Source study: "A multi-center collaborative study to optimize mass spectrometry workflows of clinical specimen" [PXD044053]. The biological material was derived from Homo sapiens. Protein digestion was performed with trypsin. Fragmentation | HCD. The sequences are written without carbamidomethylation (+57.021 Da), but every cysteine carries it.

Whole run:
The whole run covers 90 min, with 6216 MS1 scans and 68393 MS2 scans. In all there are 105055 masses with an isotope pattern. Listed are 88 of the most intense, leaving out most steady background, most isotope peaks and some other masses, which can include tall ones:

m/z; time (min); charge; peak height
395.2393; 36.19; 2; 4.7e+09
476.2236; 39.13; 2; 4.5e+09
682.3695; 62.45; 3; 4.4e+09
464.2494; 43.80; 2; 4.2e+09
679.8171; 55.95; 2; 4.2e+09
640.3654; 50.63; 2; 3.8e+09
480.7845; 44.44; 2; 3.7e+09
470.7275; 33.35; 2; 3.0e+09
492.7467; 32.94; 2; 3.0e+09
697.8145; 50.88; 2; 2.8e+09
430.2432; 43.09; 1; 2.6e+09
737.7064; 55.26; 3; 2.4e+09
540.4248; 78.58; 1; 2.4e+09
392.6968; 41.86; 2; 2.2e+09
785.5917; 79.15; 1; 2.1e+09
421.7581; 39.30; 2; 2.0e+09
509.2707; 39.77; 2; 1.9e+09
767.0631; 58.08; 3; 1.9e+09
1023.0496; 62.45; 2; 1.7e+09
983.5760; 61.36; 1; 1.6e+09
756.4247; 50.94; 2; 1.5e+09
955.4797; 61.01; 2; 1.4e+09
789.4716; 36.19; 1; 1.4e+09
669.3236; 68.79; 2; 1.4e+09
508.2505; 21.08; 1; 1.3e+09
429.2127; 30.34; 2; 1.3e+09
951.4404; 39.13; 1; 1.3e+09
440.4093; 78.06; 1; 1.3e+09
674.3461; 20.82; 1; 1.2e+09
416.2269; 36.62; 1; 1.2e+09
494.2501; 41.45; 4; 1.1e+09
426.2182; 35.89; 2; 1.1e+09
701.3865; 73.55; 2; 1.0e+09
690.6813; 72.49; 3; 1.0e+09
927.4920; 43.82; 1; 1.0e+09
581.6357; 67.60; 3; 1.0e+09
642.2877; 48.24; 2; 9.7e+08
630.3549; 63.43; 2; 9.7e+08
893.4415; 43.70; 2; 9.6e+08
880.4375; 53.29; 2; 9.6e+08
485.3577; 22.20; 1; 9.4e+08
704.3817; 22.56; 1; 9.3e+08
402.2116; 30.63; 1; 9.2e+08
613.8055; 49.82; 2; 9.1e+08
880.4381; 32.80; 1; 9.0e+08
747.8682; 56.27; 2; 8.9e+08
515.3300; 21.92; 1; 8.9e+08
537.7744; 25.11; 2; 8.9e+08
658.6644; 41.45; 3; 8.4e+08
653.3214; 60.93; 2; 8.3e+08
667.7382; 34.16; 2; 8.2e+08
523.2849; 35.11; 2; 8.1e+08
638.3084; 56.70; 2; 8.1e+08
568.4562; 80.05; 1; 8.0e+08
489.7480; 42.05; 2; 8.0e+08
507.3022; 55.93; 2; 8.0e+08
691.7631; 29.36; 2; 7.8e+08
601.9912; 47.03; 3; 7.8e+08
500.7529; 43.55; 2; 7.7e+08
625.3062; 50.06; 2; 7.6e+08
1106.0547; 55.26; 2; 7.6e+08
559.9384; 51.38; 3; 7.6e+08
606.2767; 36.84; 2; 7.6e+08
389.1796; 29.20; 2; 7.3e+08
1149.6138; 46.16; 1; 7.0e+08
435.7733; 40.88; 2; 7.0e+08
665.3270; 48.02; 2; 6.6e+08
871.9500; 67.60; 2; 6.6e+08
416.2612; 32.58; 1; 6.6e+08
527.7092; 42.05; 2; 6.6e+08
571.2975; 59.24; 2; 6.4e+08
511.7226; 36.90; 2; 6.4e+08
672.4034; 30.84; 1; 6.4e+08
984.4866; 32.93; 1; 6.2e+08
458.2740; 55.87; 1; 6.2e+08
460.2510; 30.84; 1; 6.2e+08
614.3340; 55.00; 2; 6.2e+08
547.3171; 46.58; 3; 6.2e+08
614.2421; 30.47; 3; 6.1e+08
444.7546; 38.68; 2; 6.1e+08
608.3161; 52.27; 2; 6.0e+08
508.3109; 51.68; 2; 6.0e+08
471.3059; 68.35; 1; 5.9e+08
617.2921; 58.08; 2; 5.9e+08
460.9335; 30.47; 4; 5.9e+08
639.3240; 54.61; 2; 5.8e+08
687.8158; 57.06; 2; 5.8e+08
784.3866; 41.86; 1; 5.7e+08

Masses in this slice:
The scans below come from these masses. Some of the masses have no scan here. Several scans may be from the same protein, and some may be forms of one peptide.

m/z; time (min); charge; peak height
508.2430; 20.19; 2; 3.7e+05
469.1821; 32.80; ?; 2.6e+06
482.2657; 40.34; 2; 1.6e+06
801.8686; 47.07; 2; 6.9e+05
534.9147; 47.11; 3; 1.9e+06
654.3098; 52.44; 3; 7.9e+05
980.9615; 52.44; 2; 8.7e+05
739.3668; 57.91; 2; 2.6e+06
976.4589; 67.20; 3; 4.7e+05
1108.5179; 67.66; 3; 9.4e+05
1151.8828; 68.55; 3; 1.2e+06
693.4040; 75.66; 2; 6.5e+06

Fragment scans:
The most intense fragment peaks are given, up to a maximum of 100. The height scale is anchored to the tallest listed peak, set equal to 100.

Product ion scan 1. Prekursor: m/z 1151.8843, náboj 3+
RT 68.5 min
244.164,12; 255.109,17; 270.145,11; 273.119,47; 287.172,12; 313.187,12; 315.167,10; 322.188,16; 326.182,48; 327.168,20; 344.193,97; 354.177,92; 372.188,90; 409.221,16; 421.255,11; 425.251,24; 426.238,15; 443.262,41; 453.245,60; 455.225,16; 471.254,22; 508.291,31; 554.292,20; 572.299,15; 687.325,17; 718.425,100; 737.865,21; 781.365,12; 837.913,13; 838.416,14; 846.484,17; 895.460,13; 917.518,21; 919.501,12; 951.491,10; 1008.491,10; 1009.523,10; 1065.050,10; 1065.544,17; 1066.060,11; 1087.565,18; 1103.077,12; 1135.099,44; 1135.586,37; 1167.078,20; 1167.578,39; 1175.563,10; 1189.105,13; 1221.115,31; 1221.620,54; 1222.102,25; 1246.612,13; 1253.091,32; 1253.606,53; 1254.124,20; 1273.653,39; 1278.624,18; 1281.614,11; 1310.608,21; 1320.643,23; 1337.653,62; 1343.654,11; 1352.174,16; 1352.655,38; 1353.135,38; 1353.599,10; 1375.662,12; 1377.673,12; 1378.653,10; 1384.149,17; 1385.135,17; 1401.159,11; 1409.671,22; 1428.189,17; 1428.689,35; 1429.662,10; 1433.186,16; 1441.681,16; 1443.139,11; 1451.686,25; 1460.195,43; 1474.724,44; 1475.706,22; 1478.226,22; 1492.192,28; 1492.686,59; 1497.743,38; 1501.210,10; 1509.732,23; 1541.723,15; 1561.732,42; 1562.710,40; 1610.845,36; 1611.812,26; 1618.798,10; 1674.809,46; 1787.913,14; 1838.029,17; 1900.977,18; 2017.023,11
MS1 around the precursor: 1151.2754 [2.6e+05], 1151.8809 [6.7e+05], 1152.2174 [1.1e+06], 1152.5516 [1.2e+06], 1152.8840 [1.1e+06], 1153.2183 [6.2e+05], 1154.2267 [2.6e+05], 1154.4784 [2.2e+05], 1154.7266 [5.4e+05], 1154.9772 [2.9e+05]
Proposed peptides:
1. GTGGVVTDFDGDGM[Oxidation]LDLILSHGESM[Oxidation]AQPLSVFR (high)
Peak assignments: 255.109: b4-H2O, 273.119: b4, 313.187: internal GGVV, 315.167: internal TGGV, 322.188: y2, 344.193: a5, 354.177: b5-H2O, 372.188: b5, 421.255: y3, 443.262: a6, 453.245: b6-H2O, 471.254: b6, 508.291: y4, 554.292: b7-H2O, 572.299: b7, 687.325: b8, 718.425: y6, 737.865: y13++, 781.365: y14++, 837.913: y15++, 838.416: y15++ M+1, 846.484: y7, 917.518: y8, 1065.050: y19++, 1065.544: y19++ M+1, 1167.078: y21++, 1167.578: y21++ M+1, 1253.091: y23++, 1273.653: y12-CH4SO, 1278.624: y24-CH4SO++, 1310.608: y24++, 1320.643: y12-NH3, 1337.653: y12, 1375.662: y25-NH3++, 1384.149: y25++, 1409.671: y26-CH4SO++, 1433.186: y26-NH3++, 1441.681: y26++, 1460.195: y27-CH4SO++, 1474.724: y13, 1492.192: y27++, 1492.686: y27++ M+1, 1497.743: y14-CH4SO, 1509.732: y28-CH4SO++, 1541.723: y28++, 1561.732: y14, 1674.809: y15, 1787.913: y16, 1900.977: y17

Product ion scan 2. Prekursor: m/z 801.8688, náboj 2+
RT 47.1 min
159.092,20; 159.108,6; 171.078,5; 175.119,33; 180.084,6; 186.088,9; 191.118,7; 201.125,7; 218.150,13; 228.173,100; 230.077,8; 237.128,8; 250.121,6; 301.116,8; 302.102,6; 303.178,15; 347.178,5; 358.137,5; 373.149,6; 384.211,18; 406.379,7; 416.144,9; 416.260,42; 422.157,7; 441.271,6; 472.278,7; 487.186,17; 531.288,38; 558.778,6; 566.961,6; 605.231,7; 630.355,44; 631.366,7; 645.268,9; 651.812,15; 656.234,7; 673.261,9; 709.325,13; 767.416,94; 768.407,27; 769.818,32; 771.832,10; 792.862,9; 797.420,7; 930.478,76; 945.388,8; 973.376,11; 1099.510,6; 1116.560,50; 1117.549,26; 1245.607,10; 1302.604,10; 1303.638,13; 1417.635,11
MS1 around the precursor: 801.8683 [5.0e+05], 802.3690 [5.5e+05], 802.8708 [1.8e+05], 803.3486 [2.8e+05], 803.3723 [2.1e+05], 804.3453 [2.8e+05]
Proposed peptides:
1. ANDGEWYHVDIQR (high)
Peak assignments: 159.092: imm W, 175.119: y1, 186.088: b2, 230.077: internal ND, 301.116: b3, 303.178: y2, 358.137: b4, 373.149: internal GEW, 384.211: y6++, 416.144: internal NDGE, 416.260: y3, 487.186: b5, 531.288: y4, 558.778: y8++, 630.355: y5, 651.812: y10++, 656.234: b6-NH3, 673.261: b6, 709.325: y11++, 767.416: y6, 792.862: parent-H2O++, 930.478: y7, 945.388: a8, 973.376: b8, 1116.560: y8, 1245.607: y9, 1302.604: y10, 1417.635: y11

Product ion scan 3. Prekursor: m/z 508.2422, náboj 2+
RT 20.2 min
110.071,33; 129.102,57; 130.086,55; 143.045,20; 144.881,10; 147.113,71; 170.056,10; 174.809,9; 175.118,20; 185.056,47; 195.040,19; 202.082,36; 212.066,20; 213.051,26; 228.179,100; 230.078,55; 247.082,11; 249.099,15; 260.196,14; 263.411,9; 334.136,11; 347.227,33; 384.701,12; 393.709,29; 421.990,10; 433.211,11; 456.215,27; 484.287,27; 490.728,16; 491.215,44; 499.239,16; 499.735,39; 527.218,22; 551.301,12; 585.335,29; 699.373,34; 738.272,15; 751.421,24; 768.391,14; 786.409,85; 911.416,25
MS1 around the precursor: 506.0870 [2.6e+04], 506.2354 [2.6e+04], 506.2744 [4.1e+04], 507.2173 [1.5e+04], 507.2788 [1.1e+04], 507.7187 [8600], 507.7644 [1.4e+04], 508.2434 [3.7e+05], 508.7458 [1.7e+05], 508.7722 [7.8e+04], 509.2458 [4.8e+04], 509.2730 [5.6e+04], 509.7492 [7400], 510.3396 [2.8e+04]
Proposed peptides:
1. DNSNTHSLK (high)
Peak assignments: 110.071: imm H, 129.102: y1-H2O, 130.086: y1-NH3, 147.113: y1, 202.082: a2, 212.066: b2-H2O, 213.051: b2-NH3, 230.078: b2, 260.196: y2, 347.227: y3, 384.701: y7-H2O++, 393.709: y7++, 484.287: y4, 499.239: parent-H2O++, 499.735: parent-NH3++, 585.335: y5, 699.373: y6, 738.272: b7-H2O, 786.409: y7

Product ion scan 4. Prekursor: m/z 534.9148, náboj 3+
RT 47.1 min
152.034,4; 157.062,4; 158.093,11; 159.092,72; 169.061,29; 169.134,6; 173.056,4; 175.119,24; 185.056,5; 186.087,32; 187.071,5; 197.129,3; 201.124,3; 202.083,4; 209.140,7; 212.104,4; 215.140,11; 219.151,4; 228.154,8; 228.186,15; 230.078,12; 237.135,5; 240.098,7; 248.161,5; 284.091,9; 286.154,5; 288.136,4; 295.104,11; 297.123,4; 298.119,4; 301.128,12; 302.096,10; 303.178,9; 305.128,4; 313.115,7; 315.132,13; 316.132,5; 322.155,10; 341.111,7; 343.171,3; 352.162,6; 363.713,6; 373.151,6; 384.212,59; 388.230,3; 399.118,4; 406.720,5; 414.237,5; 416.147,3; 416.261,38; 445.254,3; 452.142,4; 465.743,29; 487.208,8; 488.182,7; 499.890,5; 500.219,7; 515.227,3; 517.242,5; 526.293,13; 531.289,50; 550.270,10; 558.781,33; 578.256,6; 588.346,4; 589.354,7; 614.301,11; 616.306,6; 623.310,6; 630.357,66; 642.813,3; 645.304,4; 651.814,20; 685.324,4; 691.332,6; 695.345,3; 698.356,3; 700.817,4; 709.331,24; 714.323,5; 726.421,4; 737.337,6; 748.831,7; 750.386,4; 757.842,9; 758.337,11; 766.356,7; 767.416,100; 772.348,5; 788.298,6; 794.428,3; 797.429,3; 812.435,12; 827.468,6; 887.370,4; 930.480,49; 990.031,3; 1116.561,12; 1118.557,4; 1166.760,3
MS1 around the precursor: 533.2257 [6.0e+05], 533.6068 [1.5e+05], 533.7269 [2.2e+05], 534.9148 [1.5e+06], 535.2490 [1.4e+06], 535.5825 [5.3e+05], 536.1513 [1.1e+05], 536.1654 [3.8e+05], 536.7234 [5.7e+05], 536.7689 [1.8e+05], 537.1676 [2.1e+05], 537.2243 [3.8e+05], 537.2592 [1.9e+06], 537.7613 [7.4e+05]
Same neutral mass as scan 2, at another charge and at about the same time. Recurring here: that scan's y5, y6, y6++, y7, y8, y8++, y10++ and y11++.
Proposed peptides:
1. ANDGEWYHVDIQR (high)
Peak assignments: 158.093: a2, 159.092: imm W, 169.061: b2-NH3, 173.056: internal DG, 175.119: y1, 186.087: b2, 187.071: internal GE, 202.083: internal ND-CO, 209.140: internal HV-CO, 230.078: internal ND, 237.135: internal HV, 284.091: b3-NH3, 286.154: y2-NH3, 288.136: internal EW-CO, 298.119: internal EW-H2O, 301.128: internal YH, 302.096: internal DGE, 303.178: y2, 316.132: internal EW, 341.111: b4-NH3, 352.162: internal HVD, 373.151: internal GEW, 384.212: y6++, 416.261: y3, 465.743: y7++, 487.208: internal WYH, 515.227: internal YHVD, 531.289: y4, 550.270: y8-NH3++, 558.781: y8++, 614.301: y9-H2O++, 623.310: y9++, 630.357: y5, 642.813: y10-H2O++, 651.814: y10++, 700.817: y11-NH3++, 709.331: y11++, 750.386: y6-NH3, 757.842: y12-NH3++, 758.337: y12-NH3++ M+1, 766.356: y12++, 767.416: y6, 930.480: y7, 1116.561: y8

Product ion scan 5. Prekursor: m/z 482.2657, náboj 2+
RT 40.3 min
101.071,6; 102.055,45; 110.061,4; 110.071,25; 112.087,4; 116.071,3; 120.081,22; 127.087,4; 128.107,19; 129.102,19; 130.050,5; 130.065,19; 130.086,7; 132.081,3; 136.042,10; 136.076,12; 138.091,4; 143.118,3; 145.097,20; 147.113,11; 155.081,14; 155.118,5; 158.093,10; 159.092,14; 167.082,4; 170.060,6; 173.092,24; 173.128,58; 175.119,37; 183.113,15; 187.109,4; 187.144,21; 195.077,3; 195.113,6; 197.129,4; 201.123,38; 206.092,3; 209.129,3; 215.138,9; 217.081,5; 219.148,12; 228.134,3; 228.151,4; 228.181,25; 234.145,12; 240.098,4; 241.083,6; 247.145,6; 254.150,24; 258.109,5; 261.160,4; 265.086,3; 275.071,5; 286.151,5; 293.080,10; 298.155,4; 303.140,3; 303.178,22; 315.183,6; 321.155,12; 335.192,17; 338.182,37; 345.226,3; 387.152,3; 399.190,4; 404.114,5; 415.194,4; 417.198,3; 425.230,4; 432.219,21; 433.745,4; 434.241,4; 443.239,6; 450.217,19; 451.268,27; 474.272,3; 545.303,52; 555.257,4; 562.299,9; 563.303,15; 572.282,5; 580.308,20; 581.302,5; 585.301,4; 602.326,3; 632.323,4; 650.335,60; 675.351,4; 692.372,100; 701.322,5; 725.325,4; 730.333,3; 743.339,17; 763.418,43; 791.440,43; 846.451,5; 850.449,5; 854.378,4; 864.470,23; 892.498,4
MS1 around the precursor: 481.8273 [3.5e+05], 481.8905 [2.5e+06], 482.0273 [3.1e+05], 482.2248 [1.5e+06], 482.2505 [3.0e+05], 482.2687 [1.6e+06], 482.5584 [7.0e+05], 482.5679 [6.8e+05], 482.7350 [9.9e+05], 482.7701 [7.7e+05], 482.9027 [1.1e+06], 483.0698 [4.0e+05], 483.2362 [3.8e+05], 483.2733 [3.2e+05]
Proposed peptides:
1. ATVFLEQR (high)
Peak assignments: 101.071: imm Q, 102.055: imm E, 112.087: imm R-NH3, 120.081: imm F, 145.097: a2, 155.081: b2-H2O, 158.093: y1-NH3, 173.092: b2, 175.119: y1, 254.150: b3-H2O, 286.151: y2-NH3, 303.178: y2, 415.194: y3-NH3, 432.219: y3, 545.303: y4, 675.351: y5-NH3, 692.372: y5, 791.440: y6

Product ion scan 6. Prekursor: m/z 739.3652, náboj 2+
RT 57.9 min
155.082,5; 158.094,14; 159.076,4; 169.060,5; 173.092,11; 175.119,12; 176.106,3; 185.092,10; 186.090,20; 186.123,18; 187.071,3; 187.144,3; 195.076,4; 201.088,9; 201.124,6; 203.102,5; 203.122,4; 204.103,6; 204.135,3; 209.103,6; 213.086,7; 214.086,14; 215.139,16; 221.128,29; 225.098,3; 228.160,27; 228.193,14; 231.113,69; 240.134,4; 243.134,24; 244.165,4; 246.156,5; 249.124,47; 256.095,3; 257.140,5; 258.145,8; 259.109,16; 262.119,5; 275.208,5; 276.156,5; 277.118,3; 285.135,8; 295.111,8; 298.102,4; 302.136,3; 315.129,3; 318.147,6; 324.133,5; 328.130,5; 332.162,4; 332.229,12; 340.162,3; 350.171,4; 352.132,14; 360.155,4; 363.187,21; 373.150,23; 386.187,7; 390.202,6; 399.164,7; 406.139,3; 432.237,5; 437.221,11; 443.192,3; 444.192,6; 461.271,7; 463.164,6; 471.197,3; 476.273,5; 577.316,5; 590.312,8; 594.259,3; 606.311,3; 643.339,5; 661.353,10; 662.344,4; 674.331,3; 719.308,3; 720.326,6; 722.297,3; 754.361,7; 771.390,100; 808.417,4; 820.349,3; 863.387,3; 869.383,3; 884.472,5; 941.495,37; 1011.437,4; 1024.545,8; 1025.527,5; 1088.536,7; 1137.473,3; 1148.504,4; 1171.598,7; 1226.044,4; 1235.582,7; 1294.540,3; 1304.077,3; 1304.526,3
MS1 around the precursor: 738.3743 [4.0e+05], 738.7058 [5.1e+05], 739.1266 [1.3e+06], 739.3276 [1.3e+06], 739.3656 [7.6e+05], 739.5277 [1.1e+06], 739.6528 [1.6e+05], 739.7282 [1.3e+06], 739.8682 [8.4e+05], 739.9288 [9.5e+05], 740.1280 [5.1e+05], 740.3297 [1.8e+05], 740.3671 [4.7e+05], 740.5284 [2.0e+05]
Proposed peptides:
1. LEFM[Oxidation]GLPNQWAR (high)
Peak assignments: 158.094: y1-NH3, 175.119: y1, 215.139: a2, 243.134: b2, 246.156: y2, 318.147: internal M[Oxidation]GL, 340.162: internal PNQ, 352.132: internal FM[Oxidation]G, 390.202: b3, 432.237: y3, 594.259: b5, 674.331: y5, 754.361: y6-NH3, 771.390: y6, 884.472: y7, 941.495: y8, 1088.536: y9, 1171.598: y10-CH4SO

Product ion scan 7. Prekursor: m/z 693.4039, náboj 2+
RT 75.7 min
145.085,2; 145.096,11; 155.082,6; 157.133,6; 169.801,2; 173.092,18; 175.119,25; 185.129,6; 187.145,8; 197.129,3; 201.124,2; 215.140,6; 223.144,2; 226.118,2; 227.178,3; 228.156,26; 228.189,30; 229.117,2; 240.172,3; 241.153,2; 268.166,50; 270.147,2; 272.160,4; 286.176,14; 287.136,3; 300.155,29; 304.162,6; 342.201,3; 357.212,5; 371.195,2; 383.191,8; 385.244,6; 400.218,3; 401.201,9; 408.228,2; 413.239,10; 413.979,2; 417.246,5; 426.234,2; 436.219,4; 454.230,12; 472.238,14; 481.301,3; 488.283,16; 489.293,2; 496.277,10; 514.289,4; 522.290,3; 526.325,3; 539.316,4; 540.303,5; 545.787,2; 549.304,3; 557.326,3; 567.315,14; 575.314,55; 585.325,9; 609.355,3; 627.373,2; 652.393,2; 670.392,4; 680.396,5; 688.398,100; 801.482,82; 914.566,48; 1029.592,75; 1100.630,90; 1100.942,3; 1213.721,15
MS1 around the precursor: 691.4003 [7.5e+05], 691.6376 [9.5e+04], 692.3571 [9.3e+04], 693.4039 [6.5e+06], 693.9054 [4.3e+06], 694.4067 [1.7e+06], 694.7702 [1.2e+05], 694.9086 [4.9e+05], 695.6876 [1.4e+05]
Proposed peptides:
1. ATIADLILSALER (high)
Peak assignments: 145.096: a2, 155.082: b2-H2O, 157.133: internal IA-CO, 173.092: b2, 175.119: y1, 185.129: internal IA, 187.145: internal TI-CO, 197.129: internal TI-H2O, 201.124: internal LS, 215.140: internal TI, 229.117: internal DL, 268.166: b3-H2O, 272.160: internal LSA, 286.176: b3, 287.136: y2-NH3, 300.155: internal IAD, 304.162: y2, 342.201: internal DLI, 357.212: b4, 385.244: internal ILSA, 400.218: y3-NH3, 401.201: internal TIAD, 413.239: internal IADL, 417.246: y3, 454.230: b5-H2O, 472.238: b5, 488.283: y4, 557.326: a6, 567.315: b6-H2O, 575.314: y5, 585.325: b6, 670.392: y6-H2O, 680.396: b7-H2O, 688.398: y6, 801.482: y7, 914.566: y8, 1029.592: y9, 1100.630: y10, 1213.721: y11

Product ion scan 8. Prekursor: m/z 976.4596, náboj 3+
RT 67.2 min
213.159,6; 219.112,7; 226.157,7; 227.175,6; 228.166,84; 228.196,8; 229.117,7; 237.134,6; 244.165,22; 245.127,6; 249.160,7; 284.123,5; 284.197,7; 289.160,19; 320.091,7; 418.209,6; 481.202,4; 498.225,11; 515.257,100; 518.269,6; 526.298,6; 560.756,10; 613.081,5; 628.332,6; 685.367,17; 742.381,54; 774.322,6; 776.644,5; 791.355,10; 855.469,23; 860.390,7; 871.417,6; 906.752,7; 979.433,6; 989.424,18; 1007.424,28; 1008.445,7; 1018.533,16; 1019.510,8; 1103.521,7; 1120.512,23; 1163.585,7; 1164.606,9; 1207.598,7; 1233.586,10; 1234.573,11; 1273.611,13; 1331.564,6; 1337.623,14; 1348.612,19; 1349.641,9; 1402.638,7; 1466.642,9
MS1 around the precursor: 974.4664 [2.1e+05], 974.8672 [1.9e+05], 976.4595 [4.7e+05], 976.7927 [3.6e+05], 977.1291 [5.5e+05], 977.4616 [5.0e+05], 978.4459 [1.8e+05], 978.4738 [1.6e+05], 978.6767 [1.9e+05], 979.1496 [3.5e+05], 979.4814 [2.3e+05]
Proposed peptides:
1. TPFTASGESEILDLEGDM[Oxidation]YLGGLPENR (high)
Peak assignments: 227.175: internal IL, 229.117: internal LD, 245.127: internal PF, 289.160: y2, 320.091: internal GDM[Oxidation], 418.209: y3, 498.225: y4-NH3, 515.257: y4, 518.269: b5, 628.332: y5, 685.367: y6, 742.381: y7, 791.355: b8, 855.469: y8, 860.390: b9-H2O, 979.433: a10, 989.424: b10-H2O, 1007.424: b10, 1018.533: y9, 1120.512: b11, 1233.586: b12, 1273.611: y12-CH4SO, 1337.623: y12, 1348.612: b13, 1466.642: y13

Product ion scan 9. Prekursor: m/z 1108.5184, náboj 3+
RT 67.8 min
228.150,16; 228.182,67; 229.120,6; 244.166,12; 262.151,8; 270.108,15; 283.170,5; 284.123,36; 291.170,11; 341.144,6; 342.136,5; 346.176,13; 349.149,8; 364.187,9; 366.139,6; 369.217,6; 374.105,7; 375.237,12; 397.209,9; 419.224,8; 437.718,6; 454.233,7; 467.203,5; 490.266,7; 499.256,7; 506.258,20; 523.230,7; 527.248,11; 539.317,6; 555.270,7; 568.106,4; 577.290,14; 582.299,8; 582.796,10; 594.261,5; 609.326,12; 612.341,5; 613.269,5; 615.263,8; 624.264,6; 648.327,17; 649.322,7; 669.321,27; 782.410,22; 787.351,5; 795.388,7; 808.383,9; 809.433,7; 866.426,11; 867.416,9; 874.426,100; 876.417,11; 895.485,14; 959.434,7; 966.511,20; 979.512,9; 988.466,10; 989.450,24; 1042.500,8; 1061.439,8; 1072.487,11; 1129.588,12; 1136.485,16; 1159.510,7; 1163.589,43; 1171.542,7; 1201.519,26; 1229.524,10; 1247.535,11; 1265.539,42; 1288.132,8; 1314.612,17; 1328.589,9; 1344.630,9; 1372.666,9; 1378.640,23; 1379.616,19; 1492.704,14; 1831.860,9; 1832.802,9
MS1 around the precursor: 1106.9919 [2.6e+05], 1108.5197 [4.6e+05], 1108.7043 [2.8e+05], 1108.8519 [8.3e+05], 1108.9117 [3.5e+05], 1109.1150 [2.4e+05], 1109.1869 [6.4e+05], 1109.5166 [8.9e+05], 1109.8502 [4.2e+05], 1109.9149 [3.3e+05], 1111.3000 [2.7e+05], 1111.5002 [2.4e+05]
Proposed peptides:
1. YSIYIANYAYGNVGPDALIEM[Oxidation]DPEASDLSR (fairly high)
Peak assignments: 262.151: y2, 270.108: internal GPD, 284.123: internal PDA, 341.144: internal GPDA, 346.176: b3-H2O, 349.149: internal ANY, 364.187: b3, 375.237: y3, 397.209: internal PDAL, 437.718: y8++, 490.266: y4, 499.256: a4, 527.248: b4, 577.290: y5, 624.264: y11-H2O++, 648.327: y6, 808.383: b7-NH3, 874.426: y8, 988.466: b8, 989.450: y9, 1042.500: b9-NH3, 1072.487: y10-CH4SO, 1136.485: y10, 1247.535: y11-H2O, 1265.539: y11, 1314.612: y12-CH4SO, 1378.640: y12, 1492.704: b13, 1831.860: y17

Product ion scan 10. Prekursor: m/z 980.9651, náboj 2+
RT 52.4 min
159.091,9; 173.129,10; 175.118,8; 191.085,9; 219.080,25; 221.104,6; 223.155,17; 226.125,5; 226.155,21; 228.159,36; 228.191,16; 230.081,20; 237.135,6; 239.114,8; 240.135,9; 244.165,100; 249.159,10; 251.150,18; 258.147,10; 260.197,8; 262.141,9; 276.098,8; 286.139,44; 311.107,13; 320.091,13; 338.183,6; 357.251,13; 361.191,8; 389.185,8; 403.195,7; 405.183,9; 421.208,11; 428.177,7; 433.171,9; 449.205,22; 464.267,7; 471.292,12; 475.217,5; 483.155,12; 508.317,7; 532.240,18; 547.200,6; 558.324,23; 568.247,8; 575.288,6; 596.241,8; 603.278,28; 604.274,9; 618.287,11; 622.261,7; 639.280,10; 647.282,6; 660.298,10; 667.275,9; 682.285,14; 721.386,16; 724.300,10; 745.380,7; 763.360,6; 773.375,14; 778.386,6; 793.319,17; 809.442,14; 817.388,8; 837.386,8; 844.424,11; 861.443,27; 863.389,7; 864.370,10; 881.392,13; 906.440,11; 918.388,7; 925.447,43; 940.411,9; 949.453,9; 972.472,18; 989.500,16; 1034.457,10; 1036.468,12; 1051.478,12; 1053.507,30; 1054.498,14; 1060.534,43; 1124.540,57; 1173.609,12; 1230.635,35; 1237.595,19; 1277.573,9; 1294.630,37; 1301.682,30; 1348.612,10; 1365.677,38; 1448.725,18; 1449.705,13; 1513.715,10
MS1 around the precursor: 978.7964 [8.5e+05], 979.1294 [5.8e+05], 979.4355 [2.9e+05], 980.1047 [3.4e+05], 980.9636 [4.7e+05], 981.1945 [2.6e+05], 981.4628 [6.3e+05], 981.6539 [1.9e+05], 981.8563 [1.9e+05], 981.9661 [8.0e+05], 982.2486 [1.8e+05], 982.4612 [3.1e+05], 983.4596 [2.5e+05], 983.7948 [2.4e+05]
Proposed peptides:
1. GDLYM[Oxidation]AGLAQGM[Oxidation]YSNLPK (high)
Peak assignments: 226.155: y2-H2O, 244.165: y2, 258.147: a3, 276.098: internal M[Oxidation]AG, 286.139: b3, 357.251: y3, 389.185: internal M[Oxidation]AGL, 421.208: a4, 449.205: b4, 471.292: y4, 532.240: b5-CH4SO, 558.324: y5, 568.247: a5, 596.241: b5, 603.278: b6-CH4SO, 639.280: a6, 660.298: b7-CH4SO, 667.275: b6, 721.386: y6, 724.300: b7, 837.386: b8, 844.424: b9-CH4SO, 861.443: y8-CH4SO, 925.447: y8, 972.472: b10-CH4SO, 989.500: y9-CH4SO, 1036.468: b10, 1053.507: y9, 1060.534: y10-CH4SO, 1124.540: y10, 1294.630: y12, 1301.682: y13-CH4SO, 1365.677: y13, 1448.725: y14-CH4SO

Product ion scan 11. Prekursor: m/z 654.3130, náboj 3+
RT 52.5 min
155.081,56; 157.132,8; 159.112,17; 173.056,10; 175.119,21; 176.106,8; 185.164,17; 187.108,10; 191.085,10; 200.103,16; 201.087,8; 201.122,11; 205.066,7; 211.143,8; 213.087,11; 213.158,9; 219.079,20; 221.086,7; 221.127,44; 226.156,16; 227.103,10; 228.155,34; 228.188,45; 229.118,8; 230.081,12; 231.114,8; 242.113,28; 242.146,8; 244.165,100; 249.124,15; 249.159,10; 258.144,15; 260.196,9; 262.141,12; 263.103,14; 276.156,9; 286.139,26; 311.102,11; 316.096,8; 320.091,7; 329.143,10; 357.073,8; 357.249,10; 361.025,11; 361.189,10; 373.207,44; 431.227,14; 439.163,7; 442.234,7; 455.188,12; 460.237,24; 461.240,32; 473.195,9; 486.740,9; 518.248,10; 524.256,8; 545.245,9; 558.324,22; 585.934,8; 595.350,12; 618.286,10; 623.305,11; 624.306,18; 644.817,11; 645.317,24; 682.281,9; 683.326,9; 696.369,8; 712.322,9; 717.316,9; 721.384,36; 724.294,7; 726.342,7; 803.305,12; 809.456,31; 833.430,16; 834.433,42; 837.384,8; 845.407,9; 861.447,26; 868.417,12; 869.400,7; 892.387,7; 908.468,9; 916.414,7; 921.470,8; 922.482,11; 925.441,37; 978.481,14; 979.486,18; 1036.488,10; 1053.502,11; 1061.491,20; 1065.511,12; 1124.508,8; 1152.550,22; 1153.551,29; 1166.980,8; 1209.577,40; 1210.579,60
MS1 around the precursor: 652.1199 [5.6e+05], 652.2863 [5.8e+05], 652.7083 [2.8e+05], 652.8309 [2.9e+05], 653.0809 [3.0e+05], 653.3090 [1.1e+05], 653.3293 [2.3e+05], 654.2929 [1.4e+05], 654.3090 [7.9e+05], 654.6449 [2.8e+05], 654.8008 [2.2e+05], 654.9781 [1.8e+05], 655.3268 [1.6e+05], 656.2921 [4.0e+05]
Same neutral mass as scan 10, in a different charge state and at about the same time. Recurring here: scan 10's b8, b10, y2, y3, y5, y6, y8 and y9.
Proposed peptides:
1. GDLYM[Oxidation]AGLAQGM[Oxidation]YSNLPK (high)
Peak assignments: 173.056: b2, 226.156: y2-H2O, 244.165: y2, 258.144: a3, 286.139: b3, 357.249: y3, 518.248: y9-H2O++, 558.324: y5, 721.384: y6, 724.294: b7, 837.384: b8, 861.447: y8-CH4SO, 868.417: y7, 925.441: y8, 1036.488: b10, 1053.502: y9

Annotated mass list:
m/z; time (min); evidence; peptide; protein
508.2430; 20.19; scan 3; DNSNTHSLK; NRXN3
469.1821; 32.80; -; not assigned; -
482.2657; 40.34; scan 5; ATVFLEQR; C16orf89
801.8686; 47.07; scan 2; ANDGEWYHVDIQR; NRXN3
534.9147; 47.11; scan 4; ANDGEWYHVDIQR; NRXN3
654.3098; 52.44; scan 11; GDLYM[Oxidation]AGLAQGM[Oxidation]YSNLPK; NRXN3
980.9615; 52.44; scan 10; GDLYM[Oxidation]AGLAQGM[Oxidation]YSNLPK; NRXN3
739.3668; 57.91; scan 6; LEFM[Oxidation]GLPNQWAR; NRXN3
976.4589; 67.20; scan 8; TPFTASGESEILDLEGDM[Oxidation]YLGGLPENR; NRXN3
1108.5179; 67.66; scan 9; YSIYIANYAYGNVGPDALIEM[Oxidation]DPEASDLSR; CRTAC1
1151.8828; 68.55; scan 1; GTGGVVTDFDGDGM[Oxidation]LDLILSHGESM[Oxidation]AQPLSVFR; CRTAC1
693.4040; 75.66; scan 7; ATIADLILSALER; C16orf89

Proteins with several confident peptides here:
- Scans 1 and 9: 2 peptides of Cartilage acidic protein 1 (CRTAC1, Q9NQ79). These scans cover residues 191-220 and 404-436 of its 661 residues.
- Scans 2, 3, 4, 6, 8, 10 and 11: 5 peptides of Neurexin-3 (NRXN3, Q9Y4C0). These scans cover residues 28-39, 537-549, 563-589, 962-970 and 990-1007 of its 1643 residues.
- Scans 5 and 7: 2 peptides of UPF0764 protein C16orf89 (C16orf89, Q6UX73). These scans cover residues 33-53 of its 402 residues.